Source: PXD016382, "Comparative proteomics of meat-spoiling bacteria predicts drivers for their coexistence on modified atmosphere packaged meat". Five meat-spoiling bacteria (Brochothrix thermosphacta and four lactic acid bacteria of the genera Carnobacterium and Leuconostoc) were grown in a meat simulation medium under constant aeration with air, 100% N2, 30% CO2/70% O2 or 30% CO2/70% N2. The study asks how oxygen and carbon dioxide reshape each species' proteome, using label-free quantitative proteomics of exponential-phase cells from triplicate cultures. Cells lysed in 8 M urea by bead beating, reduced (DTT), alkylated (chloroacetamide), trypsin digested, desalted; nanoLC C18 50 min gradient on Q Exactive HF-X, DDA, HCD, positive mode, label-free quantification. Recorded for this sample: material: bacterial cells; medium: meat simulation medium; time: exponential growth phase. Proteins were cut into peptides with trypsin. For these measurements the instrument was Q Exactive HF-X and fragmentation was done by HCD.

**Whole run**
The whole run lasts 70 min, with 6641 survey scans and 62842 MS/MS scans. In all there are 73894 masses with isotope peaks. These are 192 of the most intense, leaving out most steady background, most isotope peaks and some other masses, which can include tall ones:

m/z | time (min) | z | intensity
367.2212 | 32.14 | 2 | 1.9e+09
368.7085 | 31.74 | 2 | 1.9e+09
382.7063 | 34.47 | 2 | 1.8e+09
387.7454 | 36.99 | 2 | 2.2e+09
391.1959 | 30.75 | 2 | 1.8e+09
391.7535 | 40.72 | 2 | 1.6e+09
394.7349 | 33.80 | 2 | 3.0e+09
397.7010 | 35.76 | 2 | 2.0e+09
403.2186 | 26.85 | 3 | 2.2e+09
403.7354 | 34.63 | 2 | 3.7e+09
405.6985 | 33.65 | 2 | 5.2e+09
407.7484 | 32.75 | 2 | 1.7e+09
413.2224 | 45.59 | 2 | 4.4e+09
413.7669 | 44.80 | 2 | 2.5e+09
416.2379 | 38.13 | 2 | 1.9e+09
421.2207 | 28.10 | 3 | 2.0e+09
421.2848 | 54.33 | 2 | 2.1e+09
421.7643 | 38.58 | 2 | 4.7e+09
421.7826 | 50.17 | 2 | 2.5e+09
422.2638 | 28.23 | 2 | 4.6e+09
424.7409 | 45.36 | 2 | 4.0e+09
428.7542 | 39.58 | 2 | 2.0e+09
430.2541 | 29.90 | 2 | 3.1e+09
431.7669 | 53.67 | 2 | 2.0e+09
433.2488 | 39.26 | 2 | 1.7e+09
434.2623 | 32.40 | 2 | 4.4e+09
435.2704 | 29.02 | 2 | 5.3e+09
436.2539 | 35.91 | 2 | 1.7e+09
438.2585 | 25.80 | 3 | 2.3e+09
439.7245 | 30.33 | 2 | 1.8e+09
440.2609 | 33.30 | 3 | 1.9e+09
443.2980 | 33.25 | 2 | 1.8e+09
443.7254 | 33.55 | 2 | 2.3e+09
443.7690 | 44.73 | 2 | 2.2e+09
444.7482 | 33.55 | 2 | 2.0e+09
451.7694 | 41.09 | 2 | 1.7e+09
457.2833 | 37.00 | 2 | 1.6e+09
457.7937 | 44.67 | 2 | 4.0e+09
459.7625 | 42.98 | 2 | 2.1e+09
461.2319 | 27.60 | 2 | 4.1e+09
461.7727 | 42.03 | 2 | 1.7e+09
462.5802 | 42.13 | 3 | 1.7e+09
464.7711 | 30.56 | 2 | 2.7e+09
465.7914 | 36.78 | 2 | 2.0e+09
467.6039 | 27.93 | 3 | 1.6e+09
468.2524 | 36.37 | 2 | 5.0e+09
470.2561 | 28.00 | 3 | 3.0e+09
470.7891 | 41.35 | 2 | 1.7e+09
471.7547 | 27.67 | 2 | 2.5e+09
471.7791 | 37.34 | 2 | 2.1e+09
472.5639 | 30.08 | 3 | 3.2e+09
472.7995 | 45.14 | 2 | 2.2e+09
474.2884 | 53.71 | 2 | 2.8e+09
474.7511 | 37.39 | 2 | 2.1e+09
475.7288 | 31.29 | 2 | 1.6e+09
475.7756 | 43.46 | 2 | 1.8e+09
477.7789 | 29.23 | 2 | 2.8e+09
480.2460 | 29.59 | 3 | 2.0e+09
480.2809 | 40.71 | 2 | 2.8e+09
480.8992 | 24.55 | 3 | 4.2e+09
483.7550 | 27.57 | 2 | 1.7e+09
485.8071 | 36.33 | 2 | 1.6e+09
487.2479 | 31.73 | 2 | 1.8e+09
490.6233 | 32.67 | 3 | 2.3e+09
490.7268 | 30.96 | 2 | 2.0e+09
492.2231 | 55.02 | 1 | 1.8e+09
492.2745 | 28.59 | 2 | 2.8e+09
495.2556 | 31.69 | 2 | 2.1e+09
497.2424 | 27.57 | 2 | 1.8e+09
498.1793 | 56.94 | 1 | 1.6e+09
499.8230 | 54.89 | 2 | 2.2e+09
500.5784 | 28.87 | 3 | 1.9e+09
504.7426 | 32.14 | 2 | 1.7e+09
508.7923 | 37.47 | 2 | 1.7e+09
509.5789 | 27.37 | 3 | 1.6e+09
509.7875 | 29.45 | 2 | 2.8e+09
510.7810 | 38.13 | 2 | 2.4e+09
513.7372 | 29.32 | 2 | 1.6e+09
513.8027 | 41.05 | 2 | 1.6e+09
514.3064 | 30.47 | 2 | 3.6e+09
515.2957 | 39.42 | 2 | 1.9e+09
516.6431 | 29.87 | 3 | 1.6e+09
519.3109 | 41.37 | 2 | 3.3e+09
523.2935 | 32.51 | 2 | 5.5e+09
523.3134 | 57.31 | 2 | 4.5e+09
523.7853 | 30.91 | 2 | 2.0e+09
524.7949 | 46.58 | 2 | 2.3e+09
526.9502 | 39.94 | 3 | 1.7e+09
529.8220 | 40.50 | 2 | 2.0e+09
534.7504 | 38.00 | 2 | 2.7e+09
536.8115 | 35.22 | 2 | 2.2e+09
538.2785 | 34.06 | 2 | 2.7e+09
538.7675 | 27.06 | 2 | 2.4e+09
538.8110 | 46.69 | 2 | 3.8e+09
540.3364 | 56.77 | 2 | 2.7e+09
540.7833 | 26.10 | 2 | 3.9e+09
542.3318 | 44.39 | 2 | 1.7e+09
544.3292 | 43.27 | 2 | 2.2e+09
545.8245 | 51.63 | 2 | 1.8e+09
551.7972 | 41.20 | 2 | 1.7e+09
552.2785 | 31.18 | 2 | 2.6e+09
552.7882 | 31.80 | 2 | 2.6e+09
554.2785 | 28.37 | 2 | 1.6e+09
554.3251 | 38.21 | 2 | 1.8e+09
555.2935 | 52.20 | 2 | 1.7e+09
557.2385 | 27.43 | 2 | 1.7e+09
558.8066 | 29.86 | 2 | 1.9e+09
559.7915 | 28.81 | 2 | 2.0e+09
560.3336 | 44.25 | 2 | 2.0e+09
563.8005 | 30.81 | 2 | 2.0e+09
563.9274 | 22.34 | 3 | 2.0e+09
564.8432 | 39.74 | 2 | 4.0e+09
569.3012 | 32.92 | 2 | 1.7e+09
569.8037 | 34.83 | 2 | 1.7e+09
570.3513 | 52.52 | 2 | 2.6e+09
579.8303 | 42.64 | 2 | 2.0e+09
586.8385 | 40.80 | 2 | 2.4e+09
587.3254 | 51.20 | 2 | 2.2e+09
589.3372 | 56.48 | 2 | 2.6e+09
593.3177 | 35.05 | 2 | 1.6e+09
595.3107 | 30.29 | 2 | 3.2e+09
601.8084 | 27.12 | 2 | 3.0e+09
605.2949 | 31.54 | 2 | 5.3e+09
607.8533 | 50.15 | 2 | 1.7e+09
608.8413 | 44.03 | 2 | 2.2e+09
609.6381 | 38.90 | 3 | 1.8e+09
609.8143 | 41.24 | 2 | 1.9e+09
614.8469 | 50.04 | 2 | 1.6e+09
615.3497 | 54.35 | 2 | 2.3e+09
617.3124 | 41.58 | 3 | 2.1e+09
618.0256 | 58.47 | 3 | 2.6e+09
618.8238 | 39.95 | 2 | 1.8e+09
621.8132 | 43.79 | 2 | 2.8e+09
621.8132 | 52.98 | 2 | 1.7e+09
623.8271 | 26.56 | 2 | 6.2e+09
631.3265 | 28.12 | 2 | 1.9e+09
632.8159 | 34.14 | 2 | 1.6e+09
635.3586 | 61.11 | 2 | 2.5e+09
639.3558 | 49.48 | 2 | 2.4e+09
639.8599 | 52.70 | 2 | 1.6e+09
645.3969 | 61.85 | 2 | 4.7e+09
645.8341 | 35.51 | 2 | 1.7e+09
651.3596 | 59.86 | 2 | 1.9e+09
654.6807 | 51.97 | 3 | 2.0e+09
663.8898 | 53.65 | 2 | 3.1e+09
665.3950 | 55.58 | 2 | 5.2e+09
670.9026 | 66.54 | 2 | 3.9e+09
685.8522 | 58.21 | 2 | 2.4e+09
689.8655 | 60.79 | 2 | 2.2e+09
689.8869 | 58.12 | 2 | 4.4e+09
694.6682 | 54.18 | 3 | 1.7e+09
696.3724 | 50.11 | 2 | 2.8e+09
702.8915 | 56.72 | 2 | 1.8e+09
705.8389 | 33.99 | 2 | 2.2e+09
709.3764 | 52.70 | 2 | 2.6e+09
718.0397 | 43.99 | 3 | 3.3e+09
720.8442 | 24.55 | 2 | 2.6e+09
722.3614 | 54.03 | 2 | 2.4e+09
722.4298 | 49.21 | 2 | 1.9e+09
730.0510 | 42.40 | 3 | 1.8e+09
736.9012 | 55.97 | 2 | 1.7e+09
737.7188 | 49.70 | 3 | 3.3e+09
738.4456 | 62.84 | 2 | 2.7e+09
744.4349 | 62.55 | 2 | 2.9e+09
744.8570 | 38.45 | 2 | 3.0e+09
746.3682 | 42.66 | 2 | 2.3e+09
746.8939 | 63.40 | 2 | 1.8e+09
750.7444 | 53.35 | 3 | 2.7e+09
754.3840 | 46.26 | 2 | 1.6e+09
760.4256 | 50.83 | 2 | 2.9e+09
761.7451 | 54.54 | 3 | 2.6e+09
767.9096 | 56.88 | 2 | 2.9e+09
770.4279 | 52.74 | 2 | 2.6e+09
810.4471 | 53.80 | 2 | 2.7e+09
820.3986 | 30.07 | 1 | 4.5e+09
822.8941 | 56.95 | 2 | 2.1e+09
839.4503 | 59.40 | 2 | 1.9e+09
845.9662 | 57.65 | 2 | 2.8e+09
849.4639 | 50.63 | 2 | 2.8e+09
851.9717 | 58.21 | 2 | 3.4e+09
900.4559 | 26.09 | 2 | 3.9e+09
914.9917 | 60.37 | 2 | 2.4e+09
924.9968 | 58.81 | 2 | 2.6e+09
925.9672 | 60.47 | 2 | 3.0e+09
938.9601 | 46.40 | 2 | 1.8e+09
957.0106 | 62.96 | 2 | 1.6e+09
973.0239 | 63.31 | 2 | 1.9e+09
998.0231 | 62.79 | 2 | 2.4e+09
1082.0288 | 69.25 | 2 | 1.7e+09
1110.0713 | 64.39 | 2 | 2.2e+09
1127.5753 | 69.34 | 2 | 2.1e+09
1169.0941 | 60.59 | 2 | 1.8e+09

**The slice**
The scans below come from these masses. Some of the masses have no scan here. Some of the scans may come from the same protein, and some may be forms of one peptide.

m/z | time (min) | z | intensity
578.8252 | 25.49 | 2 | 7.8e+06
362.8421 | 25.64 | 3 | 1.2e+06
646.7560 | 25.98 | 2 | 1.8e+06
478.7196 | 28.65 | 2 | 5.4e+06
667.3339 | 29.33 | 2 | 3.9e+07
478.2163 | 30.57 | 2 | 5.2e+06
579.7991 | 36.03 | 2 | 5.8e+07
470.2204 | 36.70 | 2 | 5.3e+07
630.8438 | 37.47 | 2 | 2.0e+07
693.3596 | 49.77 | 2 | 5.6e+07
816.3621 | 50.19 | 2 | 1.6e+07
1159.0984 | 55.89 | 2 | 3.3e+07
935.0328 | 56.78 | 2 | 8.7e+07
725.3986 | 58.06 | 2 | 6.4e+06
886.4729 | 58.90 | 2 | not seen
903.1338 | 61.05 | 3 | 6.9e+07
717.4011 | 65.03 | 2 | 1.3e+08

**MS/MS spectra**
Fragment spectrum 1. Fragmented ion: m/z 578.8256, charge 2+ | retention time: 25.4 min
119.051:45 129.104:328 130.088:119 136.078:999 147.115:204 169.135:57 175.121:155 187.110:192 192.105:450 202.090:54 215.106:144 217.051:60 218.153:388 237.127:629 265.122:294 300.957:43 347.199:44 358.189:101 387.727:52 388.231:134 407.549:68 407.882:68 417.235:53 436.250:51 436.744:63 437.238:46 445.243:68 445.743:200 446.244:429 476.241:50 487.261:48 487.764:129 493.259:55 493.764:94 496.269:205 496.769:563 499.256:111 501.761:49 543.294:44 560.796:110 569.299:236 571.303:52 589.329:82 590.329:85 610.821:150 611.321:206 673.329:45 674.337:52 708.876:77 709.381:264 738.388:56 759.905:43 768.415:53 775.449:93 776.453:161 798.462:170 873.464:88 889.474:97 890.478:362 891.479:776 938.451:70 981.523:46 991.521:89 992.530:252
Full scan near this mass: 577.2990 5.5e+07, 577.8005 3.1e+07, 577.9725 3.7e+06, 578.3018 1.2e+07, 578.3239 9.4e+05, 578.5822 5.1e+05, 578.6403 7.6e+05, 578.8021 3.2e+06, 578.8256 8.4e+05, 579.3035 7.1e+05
Interpreted peaks: 798.462 y7, 175.121 y1, 388.231 y3, 358.189 b4, 768.415 b8, 571.303 y5-NH3, 981.523 b10, 437.238 b5-H2O
Suggested sequence: GSGRPIAEVNR as its M+1 isotope
Confidence: 25%

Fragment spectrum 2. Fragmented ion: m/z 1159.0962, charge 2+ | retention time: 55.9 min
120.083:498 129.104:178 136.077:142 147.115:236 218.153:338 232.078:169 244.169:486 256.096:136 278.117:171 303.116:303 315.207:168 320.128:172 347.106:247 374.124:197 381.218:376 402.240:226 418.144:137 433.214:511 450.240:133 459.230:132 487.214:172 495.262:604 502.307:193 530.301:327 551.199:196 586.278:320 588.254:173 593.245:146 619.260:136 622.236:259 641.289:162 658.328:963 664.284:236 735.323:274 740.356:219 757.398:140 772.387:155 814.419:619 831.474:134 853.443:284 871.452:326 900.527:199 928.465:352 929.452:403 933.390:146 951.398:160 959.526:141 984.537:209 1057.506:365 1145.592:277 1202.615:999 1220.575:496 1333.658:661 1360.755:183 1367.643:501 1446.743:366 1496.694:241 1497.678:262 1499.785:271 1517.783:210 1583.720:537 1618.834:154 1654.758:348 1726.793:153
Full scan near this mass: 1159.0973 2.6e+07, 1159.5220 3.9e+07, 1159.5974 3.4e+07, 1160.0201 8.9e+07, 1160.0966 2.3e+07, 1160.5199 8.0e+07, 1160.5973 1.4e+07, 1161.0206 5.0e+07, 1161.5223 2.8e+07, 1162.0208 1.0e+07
Interpreted peaks: 1202.615 y12, 658.328 y13-H2O++, 1333.658 y13, 244.169 y2, 1446.743 y14, 530.301 y5, 871.452 b8, 586.278 b5, 853.443 b8-H2O, 1145.592 y11, 1499.785 y15-H2O, 147.115 y1, 402.240 y4, 1517.783 y15, 984.537 b9, 374.124 DEE internal, 129.104 y1-H2O, 315.207 y3, 1618.834 y16, 959.526 y9, 831.474 y8
Suggested sequence: IVDEELTALMGGEQSTIQSAPK
Confidence: 99%
Further peaks fit a co-eluting peptide: LGFDC(+57.02)AASEFYENGVYNYAK, charge 2, m/z 1159.52; its peaks: 218.153 y2, 381.218 y3, 433.214 b4, 495.262 y4, 593.245 b5, 664.284 b6, 735.323 b7, 757.398 y6, 814.419 y7, 928.465 y8, 951.398 b9, 1057.506 y9, 1220.575 y10, 1367.643 y11, 1496.694 y12, 1583.720 y13, 1654.758 y14

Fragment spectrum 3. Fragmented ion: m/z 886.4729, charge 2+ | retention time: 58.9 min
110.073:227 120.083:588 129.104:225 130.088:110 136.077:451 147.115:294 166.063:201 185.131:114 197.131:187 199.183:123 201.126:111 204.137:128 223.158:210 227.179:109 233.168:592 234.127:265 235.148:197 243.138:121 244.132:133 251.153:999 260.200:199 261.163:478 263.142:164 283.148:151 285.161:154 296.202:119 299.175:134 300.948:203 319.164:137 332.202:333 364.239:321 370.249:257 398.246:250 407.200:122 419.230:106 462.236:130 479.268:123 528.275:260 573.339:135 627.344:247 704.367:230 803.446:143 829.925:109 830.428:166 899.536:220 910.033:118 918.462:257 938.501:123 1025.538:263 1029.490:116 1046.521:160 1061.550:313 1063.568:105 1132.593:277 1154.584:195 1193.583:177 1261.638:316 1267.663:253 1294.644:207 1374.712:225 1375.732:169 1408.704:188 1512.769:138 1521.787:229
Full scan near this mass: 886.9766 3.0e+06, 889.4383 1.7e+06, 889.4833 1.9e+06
Interpreted peaks: 251.153 b2, 364.239 b3, 147.115 y1, 1521.787 y13, 110.073 immonium H, 129.104 y1-H2O, 223.158 a2, 260.200 y2, 1408.704 y12, 830.428 y14++ isotope, 479.268 b4, 130.088 y1-NH3, 829.925 y14++
Suggested sequence: LHIDETLMTELTDIK
Confidence: 99%

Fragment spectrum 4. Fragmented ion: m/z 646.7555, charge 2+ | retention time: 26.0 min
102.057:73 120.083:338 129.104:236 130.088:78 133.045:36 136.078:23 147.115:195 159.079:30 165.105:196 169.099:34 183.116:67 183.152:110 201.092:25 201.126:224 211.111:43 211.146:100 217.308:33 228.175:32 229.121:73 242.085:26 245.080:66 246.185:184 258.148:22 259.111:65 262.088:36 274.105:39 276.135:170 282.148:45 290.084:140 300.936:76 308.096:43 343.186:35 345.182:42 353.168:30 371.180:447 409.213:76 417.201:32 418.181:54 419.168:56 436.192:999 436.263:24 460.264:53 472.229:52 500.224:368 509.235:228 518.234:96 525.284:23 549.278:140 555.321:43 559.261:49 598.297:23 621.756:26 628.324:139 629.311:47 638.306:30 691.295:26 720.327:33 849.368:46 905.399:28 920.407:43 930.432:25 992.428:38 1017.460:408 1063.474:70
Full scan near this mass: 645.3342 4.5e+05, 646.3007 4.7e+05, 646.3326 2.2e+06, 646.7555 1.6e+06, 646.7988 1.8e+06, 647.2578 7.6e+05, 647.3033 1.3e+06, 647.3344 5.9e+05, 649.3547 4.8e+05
Interpreted peaks: none made
Suggested sequence: unidentified

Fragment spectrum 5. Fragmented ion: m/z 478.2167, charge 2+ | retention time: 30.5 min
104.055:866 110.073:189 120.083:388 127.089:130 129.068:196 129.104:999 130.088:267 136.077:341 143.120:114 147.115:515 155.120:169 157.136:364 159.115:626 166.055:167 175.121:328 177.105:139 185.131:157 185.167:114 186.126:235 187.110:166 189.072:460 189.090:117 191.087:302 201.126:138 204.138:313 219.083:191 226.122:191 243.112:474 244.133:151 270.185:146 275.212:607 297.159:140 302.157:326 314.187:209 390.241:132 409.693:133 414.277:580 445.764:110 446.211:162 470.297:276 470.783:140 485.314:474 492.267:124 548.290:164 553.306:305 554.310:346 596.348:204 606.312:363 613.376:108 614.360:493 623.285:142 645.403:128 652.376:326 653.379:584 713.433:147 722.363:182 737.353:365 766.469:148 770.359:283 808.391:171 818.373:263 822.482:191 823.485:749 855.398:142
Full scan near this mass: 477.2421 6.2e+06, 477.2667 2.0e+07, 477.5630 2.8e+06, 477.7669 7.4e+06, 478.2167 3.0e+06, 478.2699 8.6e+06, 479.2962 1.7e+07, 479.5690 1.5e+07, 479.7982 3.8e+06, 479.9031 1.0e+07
Interpreted peaks: 104.055 immonium M, 737.353 y6, 606.312 y5, 175.121 y1, 191.087 a2, 219.083 b2, 808.391 y7, 492.267 y4
Suggested sequence: M(+15.99)AMNSMVR
Confidence: 90%

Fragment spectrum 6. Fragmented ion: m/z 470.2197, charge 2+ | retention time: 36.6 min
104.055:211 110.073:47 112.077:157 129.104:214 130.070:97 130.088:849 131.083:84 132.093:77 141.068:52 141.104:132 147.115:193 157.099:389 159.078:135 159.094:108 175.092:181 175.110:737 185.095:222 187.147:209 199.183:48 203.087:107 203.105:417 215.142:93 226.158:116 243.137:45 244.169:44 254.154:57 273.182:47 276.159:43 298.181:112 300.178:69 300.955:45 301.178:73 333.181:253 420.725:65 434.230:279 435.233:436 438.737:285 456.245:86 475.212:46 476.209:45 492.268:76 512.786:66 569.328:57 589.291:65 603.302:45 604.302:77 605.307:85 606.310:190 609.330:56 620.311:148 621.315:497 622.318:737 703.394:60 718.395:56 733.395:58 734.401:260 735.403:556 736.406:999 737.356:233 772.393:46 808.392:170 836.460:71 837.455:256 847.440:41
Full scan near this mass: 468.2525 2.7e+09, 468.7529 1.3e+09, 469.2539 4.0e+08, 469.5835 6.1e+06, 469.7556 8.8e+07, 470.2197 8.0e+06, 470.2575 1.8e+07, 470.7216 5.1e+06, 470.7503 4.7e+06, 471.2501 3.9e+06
Against scan 5, this peptide measures about 15.99 Da lighter. The peaks in common include that scan's y4, y5, y6 and y7. Shifted by that mass: scan 5's b2 to 203.087.
Interpreted peaks: 737.356 y6, 104.055 immonium M, 606.310 y5, 175.092 a2, 808.392 y7, 203.087 b2, 492.268 y4, 589.291 y5-NH3
Suggested sequence: MAMNSMVR
Confidence: 90%

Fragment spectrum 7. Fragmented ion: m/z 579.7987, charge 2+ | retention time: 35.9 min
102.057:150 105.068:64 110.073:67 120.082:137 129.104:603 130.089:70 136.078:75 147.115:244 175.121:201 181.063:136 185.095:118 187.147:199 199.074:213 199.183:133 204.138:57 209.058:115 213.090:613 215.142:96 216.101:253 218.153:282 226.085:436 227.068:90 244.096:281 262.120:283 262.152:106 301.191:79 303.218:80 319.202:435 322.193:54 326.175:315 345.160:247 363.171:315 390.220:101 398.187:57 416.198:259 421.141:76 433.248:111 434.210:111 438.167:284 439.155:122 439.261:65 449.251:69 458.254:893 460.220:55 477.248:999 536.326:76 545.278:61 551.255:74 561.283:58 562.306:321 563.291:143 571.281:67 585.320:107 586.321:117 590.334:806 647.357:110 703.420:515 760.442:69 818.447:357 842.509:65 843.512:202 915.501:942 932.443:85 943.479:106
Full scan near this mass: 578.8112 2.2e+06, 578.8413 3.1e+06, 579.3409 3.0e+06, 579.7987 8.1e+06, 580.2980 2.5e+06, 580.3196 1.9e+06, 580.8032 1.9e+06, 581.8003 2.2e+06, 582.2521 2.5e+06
Interpreted peaks: 477.248 y4, 915.501 y8, 458.254 y8++, 590.334 y5, 213.090 PD internal, 703.420 y6, 226.085 b2-H2O, 818.447 y7, 326.175 PDL internal, 438.167 b4-H2O, 244.096 b2, 216.101 a2, 175.121 y1, 102.057 a1, 439.155 b4-NH3, 185.095 PD-CO internal, 262.152 y2, 227.068 b2-NH3, 551.255 b5-H2O, 449.251 y8-H2O++, 571.281 parent-NH3++, 439.261 PDLL internal, 460.220 y4-NH3
Suggested sequence: ENPDLLSQSR
Confidence: 85%
Alternative assignments: ENPDILSQSR (prob. 15%)

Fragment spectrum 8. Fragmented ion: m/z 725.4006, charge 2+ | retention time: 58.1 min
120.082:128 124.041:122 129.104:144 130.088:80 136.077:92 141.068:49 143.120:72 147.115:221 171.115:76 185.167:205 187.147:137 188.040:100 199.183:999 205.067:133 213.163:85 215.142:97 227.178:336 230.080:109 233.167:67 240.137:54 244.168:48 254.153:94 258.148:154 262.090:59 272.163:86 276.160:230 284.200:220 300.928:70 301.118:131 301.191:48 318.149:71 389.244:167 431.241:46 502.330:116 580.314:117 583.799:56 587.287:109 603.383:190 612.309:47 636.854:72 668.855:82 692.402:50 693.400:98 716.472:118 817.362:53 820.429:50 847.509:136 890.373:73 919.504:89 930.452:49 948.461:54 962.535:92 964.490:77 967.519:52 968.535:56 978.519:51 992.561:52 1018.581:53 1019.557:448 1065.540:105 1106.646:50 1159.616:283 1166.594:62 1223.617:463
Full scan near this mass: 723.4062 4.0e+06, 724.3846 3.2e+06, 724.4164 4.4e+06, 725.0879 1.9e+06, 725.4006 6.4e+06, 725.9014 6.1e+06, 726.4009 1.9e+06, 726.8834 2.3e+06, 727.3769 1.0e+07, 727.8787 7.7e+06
Interpreted peaks: 199.183 a2, 1223.617 y11, 1019.557 y9, 227.178 b2, 1159.616 y11-CH4SO, 276.160 y2, 147.115 y1, 284.200 b3, 603.383 y5, 389.244 y3, 258.148 y2-H2O, 129.104 y1-H2O, 187.147 LT-CO internal, 847.509 y7, 205.067 GM(+15.99) internal, 580.314 y11-CH4SO++, 502.330 y4, 693.400 parent-CH4SO++, 215.142 LT internal, 962.535 y8, 668.855 y12++, 130.088 y1-NH3, 171.115 LG internal, 636.854 y12-CH4SO++, 143.120 LG-CO internal, 1166.594 y10, 262.090 GM(+15.99)G internal, 583.799 y10++, 948.461 b9, 930.452 b9-H2O, 612.309 y11++, 431.241 b4
Suggested sequence: ILGM(+15.99)GDMLTLIEK
Confidence: 99%

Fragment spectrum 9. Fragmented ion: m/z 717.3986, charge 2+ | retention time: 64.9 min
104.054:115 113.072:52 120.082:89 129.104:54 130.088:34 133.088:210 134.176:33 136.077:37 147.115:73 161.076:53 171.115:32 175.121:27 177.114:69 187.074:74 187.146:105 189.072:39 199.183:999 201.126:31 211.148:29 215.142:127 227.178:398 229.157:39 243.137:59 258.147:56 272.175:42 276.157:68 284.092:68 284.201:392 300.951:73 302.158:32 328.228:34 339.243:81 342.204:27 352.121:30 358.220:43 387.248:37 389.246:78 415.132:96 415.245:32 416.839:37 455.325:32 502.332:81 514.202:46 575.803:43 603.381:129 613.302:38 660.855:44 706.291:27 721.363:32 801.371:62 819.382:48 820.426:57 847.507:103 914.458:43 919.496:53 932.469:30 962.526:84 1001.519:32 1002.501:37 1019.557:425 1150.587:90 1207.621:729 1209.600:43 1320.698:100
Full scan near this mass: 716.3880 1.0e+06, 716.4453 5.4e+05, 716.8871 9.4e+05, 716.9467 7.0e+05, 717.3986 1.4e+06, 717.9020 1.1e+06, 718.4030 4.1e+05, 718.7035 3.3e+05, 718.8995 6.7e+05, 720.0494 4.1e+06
Relative to scan 8, the neutral mass is about 16.00 Da lighter. The peaks in common include that scan's y1, y2, y3, y4, y5, y7, y8 and y9. Shifted by that mass, divided by the ion's charge: that scan's b4 to 415.245, b9 to 932.469, y10 to 1150.587, y10++ to 575.803, y11 to 1207.621.
Interpreted peaks: 199.183 a2, 1207.621 y11, 1019.557 y9, 227.178 b2, 284.201 b3, 603.381 y5, 215.142 LT internal, 104.054 immonium M, 187.146 LT-CO internal, 847.507 y7, 1320.698 y12, 1150.587 y10, 962.526 y8, 502.332 y4, 389.246 y3, 147.115 y1, 276.157 y2, 243.137 IE internal, 258.147 y2-H2O, 129.104 y1-H2O, 161.076 GM-CO internal, 660.855 y12++, 575.803 y10++, 914.458 b9-H2O, 189.072 GM internal, 387.248 a4, 328.228 LTL internal, 130.088 y1-NH3, 171.115 LG internal, 302.158 LGM internal, 415.245 b4, 932.469 b9
Suggested sequence: ILGMGDMLTLIEK
Confidence: 99%

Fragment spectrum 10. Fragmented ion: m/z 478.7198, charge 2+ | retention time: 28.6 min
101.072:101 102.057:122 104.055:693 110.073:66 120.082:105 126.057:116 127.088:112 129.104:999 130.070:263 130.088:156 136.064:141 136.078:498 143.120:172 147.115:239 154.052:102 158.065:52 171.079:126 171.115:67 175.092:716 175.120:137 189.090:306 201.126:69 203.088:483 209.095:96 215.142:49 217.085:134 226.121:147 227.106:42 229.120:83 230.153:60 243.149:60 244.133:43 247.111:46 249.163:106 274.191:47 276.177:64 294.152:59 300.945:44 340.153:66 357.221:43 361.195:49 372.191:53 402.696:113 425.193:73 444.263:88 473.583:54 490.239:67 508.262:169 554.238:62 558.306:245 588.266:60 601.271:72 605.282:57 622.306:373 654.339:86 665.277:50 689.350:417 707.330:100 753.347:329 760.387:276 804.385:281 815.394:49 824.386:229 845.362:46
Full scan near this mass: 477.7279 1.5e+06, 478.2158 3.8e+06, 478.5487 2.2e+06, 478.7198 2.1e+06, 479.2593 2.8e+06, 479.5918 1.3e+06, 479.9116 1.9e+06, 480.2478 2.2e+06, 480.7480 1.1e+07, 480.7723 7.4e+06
Interpreted peaks: 175.092 a2, 104.055 immonium M, 203.088 b2, 689.350 y6-CH4SO, 622.306 y5, 753.347 y6, 760.387 y7-CH4SO, 558.306 y5-CH4SO, 824.386 y7, 508.262 y4, 175.120 y1, 444.263 y4-CH4SO, 605.282 y5-NH3, 274.191 y2
Suggested sequence: MAMNSM(+15.99)VR as its M+1 isotope
Confidence: 99%

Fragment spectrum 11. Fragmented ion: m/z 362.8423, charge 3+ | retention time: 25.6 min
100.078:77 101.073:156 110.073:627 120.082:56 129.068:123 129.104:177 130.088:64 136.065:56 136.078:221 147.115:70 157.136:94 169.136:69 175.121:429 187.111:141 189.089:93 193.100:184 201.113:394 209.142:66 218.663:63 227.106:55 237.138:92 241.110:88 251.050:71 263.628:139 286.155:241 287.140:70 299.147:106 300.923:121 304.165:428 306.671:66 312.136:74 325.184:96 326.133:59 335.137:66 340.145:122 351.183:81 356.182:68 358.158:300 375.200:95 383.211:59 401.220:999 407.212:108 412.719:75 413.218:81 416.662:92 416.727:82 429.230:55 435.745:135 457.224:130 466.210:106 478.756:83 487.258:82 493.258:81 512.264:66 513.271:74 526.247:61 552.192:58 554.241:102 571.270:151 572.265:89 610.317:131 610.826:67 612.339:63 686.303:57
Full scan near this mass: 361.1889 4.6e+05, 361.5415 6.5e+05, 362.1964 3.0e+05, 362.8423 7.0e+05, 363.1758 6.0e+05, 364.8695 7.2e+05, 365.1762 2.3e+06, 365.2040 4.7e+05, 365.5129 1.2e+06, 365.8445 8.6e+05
Interpreted peaks: none made
Suggested sequence: none found

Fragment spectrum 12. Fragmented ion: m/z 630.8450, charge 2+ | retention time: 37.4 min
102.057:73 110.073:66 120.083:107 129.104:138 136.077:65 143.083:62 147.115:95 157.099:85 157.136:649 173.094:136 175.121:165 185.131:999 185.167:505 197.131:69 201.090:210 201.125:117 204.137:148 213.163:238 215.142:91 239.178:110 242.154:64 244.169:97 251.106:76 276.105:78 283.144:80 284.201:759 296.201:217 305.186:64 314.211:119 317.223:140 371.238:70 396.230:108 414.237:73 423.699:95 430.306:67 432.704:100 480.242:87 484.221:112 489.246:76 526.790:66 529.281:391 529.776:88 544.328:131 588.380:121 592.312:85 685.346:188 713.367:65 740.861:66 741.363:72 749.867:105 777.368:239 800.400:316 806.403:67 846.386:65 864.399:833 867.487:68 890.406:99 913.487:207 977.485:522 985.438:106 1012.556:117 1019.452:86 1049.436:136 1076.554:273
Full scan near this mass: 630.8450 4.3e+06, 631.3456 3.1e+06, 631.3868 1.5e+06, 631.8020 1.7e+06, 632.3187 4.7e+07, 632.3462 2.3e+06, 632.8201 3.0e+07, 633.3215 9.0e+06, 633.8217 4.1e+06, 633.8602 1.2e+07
Interpreted peaks: 185.131 b2, 864.399 y7, 284.201 b3, 157.136 a2, 977.485 y8, 185.167 IV-CO internal, 529.281 y4, 800.400 y7-CH4SO, 1076.554 y9, 777.368 y6, 213.163 IV internal, 913.487 y8-CH4SO, 175.121 y1, 201.125 LS internal, 1012.556 y9-CH4SO, 432.704 y7++, 423.699 y7-H2O++, 529.776 y9-H2O++, 480.242 y8-H2O++, 489.246 y8++, 102.057 immonium E, 713.367 y6-CH4SO, 846.386 y7-H2O
Suggested sequence: AIVLSM(+15.99)TPQER
Confidence: 99%

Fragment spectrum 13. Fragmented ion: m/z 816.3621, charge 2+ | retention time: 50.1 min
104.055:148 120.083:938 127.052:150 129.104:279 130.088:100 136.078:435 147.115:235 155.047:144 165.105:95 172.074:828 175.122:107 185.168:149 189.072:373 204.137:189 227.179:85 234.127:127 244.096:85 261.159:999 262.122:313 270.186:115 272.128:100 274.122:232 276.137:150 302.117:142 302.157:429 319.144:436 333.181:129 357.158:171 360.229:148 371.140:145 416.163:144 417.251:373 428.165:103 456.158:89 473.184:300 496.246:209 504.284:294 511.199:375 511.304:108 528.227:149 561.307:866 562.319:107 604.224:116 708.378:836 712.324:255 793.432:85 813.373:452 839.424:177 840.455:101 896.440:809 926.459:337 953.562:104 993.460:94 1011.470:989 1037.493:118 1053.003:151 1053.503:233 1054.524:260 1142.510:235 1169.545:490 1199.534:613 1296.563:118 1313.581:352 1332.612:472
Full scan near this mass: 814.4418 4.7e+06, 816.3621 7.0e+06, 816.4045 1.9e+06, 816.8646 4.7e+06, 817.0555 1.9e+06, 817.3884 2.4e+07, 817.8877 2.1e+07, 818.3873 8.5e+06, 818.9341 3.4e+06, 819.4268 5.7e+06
Interpreted peaks: 261.159 y3, 1011.470 y11, 120.083 immonium F, 561.307 y7, 708.378 y8, 172.074 b2, 896.440 y10, 1199.534 y13, 319.144 b3, 189.072 GM internal, 417.251 y5, 1313.581 y14, 262.122 NF internal, 473.184 b5-NH3, 504.284 y6, 129.104 y1-H2O, 147.115 y1, 1142.510 y12, 204.137 y2, 839.424 y9, 360.229 y4, 104.055 immonium M, 416.163 b4-NH3, 155.047 b2-NH3, 302.117 b3-NH3, 234.127 NF-CO internal, 1296.563 y14-NH3, 604.224 b6-NH3, 130.088 y1-NH3, 993.460 y11-H2O
Suggested sequence: GNFNGMDGMFGSGVGGK
Confidence: 99%

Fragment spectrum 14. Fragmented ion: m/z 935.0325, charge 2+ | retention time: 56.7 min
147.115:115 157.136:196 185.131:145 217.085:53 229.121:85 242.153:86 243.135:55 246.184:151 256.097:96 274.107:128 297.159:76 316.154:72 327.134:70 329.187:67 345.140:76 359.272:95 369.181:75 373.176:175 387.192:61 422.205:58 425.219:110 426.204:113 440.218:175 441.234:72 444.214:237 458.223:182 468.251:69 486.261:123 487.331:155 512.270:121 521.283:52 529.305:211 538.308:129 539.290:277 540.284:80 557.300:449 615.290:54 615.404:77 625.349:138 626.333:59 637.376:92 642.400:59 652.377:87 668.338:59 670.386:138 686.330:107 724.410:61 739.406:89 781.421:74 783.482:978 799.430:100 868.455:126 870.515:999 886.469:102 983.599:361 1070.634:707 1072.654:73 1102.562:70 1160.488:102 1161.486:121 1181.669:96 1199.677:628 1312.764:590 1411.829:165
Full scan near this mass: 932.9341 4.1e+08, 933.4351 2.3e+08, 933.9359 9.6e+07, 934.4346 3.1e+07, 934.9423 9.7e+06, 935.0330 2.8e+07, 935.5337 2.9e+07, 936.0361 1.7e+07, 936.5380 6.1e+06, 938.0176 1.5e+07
Interpreted peaks: 870.515 y8, 783.482 y7, 1070.634 y10, 1199.677 y11, 1312.764 y12, 557.300 b6, 983.599 y9, 539.290 b6-H2O, 529.305 a6, 157.136 a2, 373.176 GSEV internal, 440.218 b5-H2O, 1411.829 y13, 487.331 y4, 246.184 y2, 185.131 b2, 670.386 b7, 538.308 PAQQI internal, 274.107 GSE internal, 868.455 b9-H2O, 147.115 y1, 425.219 PAQQ internal, 886.469 b9, 799.430 b8, 1181.669 y11-H2O, 256.097 GSE-H2O internal, 359.272 y3, 637.376 PAQQIV internal, 652.377 b7-H2O, 242.153 b3, 229.121 EV internal, 297.159 PAQ internal, 781.421 b8-H2O, 316.154 SEV internal, 329.187 b4, 387.192 IGSE internal, 243.135 LE internal, 217.085 SE internal
Suggested sequence: AIGSEVLESLSPAQQIVK
Confidence: 99%

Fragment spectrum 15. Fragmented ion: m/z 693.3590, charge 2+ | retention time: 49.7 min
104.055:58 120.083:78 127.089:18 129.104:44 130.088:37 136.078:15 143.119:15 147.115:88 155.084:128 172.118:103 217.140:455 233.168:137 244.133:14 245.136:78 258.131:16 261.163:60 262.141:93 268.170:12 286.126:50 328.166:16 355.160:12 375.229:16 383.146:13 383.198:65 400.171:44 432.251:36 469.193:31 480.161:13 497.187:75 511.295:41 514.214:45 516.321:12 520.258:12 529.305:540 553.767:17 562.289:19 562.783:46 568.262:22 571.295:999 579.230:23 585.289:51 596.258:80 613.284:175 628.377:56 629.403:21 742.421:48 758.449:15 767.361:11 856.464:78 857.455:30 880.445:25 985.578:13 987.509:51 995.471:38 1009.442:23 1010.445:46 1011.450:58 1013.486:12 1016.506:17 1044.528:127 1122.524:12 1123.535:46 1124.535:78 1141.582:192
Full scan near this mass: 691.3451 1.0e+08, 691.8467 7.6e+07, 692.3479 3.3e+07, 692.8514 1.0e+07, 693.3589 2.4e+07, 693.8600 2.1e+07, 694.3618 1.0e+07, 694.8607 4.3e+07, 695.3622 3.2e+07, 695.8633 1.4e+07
Interpreted peaks: 571.295 y11++, 529.305 y5, 217.140 a2, 1141.582 y11, 613.284 PGMNNV internal, 155.084 PG internal, 1044.528 y10, 262.141 y2, 147.115 y1, 856.464 y8, 245.136 b2, 383.198 PGLD internal, 104.055 immonium M, 628.377 y6, 987.509 y9, 286.126 PGM internal, 742.421 y7, 562.783 y11-NH3++, 514.214 PGMNN internal, 400.171 PGMN internal, 129.104 y1-H2O, 511.295 y5-H2O, 130.088 y1-NH3, 432.251 y4, 562.289 y11-H2O++, 127.089 PG-CO internal, 375.229 y3, 328.166 NNV internal, 244.133 y2-H2O, 268.170 IPG internal
Suggested sequence: MIPGMNNVPGLDK
Confidence: 99%

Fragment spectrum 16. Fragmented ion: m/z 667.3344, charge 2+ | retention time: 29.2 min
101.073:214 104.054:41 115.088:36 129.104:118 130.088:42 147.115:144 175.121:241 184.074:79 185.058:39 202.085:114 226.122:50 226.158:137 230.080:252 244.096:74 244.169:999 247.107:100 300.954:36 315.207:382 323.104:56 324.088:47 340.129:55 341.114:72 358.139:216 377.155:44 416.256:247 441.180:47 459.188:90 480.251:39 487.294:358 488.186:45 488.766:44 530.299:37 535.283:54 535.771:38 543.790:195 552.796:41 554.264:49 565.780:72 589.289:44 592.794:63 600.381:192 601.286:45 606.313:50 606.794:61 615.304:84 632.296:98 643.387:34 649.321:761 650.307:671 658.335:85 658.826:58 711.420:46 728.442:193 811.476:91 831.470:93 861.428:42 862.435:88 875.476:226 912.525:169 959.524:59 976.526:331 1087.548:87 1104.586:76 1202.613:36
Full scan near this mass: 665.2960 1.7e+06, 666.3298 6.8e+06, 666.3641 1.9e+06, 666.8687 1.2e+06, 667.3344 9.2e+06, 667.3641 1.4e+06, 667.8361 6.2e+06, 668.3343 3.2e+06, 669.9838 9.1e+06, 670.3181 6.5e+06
Against scan 2, the neutral mass is about 983.52 Da lighter. The peaks in common include that scan's y1, y2, y3, y5, y8, y9 and y12.
Interpreted peaks: 244.169 y2, 315.207 y3, 101.073 immonium Q, 147.115 y1, 226.158 y2-H2O, 129.104 y1-H2O, 831.470 y8, 658.335 parent-H2O++, 244.096 GGE internal, 959.524 y9, 658.826 parent-NH3++, 130.088 y1-NH3, 104.054 immonium M, 530.299 y5, 1202.613 y12, 643.387 y6
Suggested sequence: MGGEQSTIQSAPK
Confidence: 99%

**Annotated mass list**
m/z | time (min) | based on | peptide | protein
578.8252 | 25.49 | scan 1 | GSGRPIAEVNR as its M+1 isotope (only a guess) | ffh, if the peptide is right
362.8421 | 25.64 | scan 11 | unassigned | -
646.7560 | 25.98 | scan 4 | unassigned | -
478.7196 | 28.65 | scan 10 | MAMNSM(+15.99)VR as its M+1 isotope | ffh
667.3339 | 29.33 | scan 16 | MGGEQSTIQSAPK | ffh
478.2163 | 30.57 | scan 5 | M(+15.99)AMNSMVR | ffh
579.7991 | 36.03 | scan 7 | ENPDLLSQSR | ffh
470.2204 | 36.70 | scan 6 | MAMNSMVR | ffh
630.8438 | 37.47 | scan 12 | AIVLSM(+15.99)TPQER | ffh
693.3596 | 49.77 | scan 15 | MIPGMNNVPGLDK | ffh
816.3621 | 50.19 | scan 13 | GNFNGMDGMFGSGVGGK | ffh
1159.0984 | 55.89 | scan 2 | IVDEELTALMGGEQSTIQSAPK | ffh
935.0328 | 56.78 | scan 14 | AIGSEVLESLSPAQQIVK | ffh
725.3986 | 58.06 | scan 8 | ILGM(+15.99)GDMLTLIEK | ffh
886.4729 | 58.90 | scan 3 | LHIDETLMTELTDIK | ffh
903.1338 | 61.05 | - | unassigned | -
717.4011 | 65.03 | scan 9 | ILGMGDMLTLIEK | ffh

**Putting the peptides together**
- Scans 2, 3, 5, 6, 7, 8, 9, 10, 12, 13, 14, 15 and 16: 10 peptides of Signal recognition particle protein (ffh, A0AAW9K3P2). These scans cover residues 60-99, 196-210, 295-307, 353-365, 378-398, 433-449 and 453-460 of its 474 residues. Scan 1 may belong here too.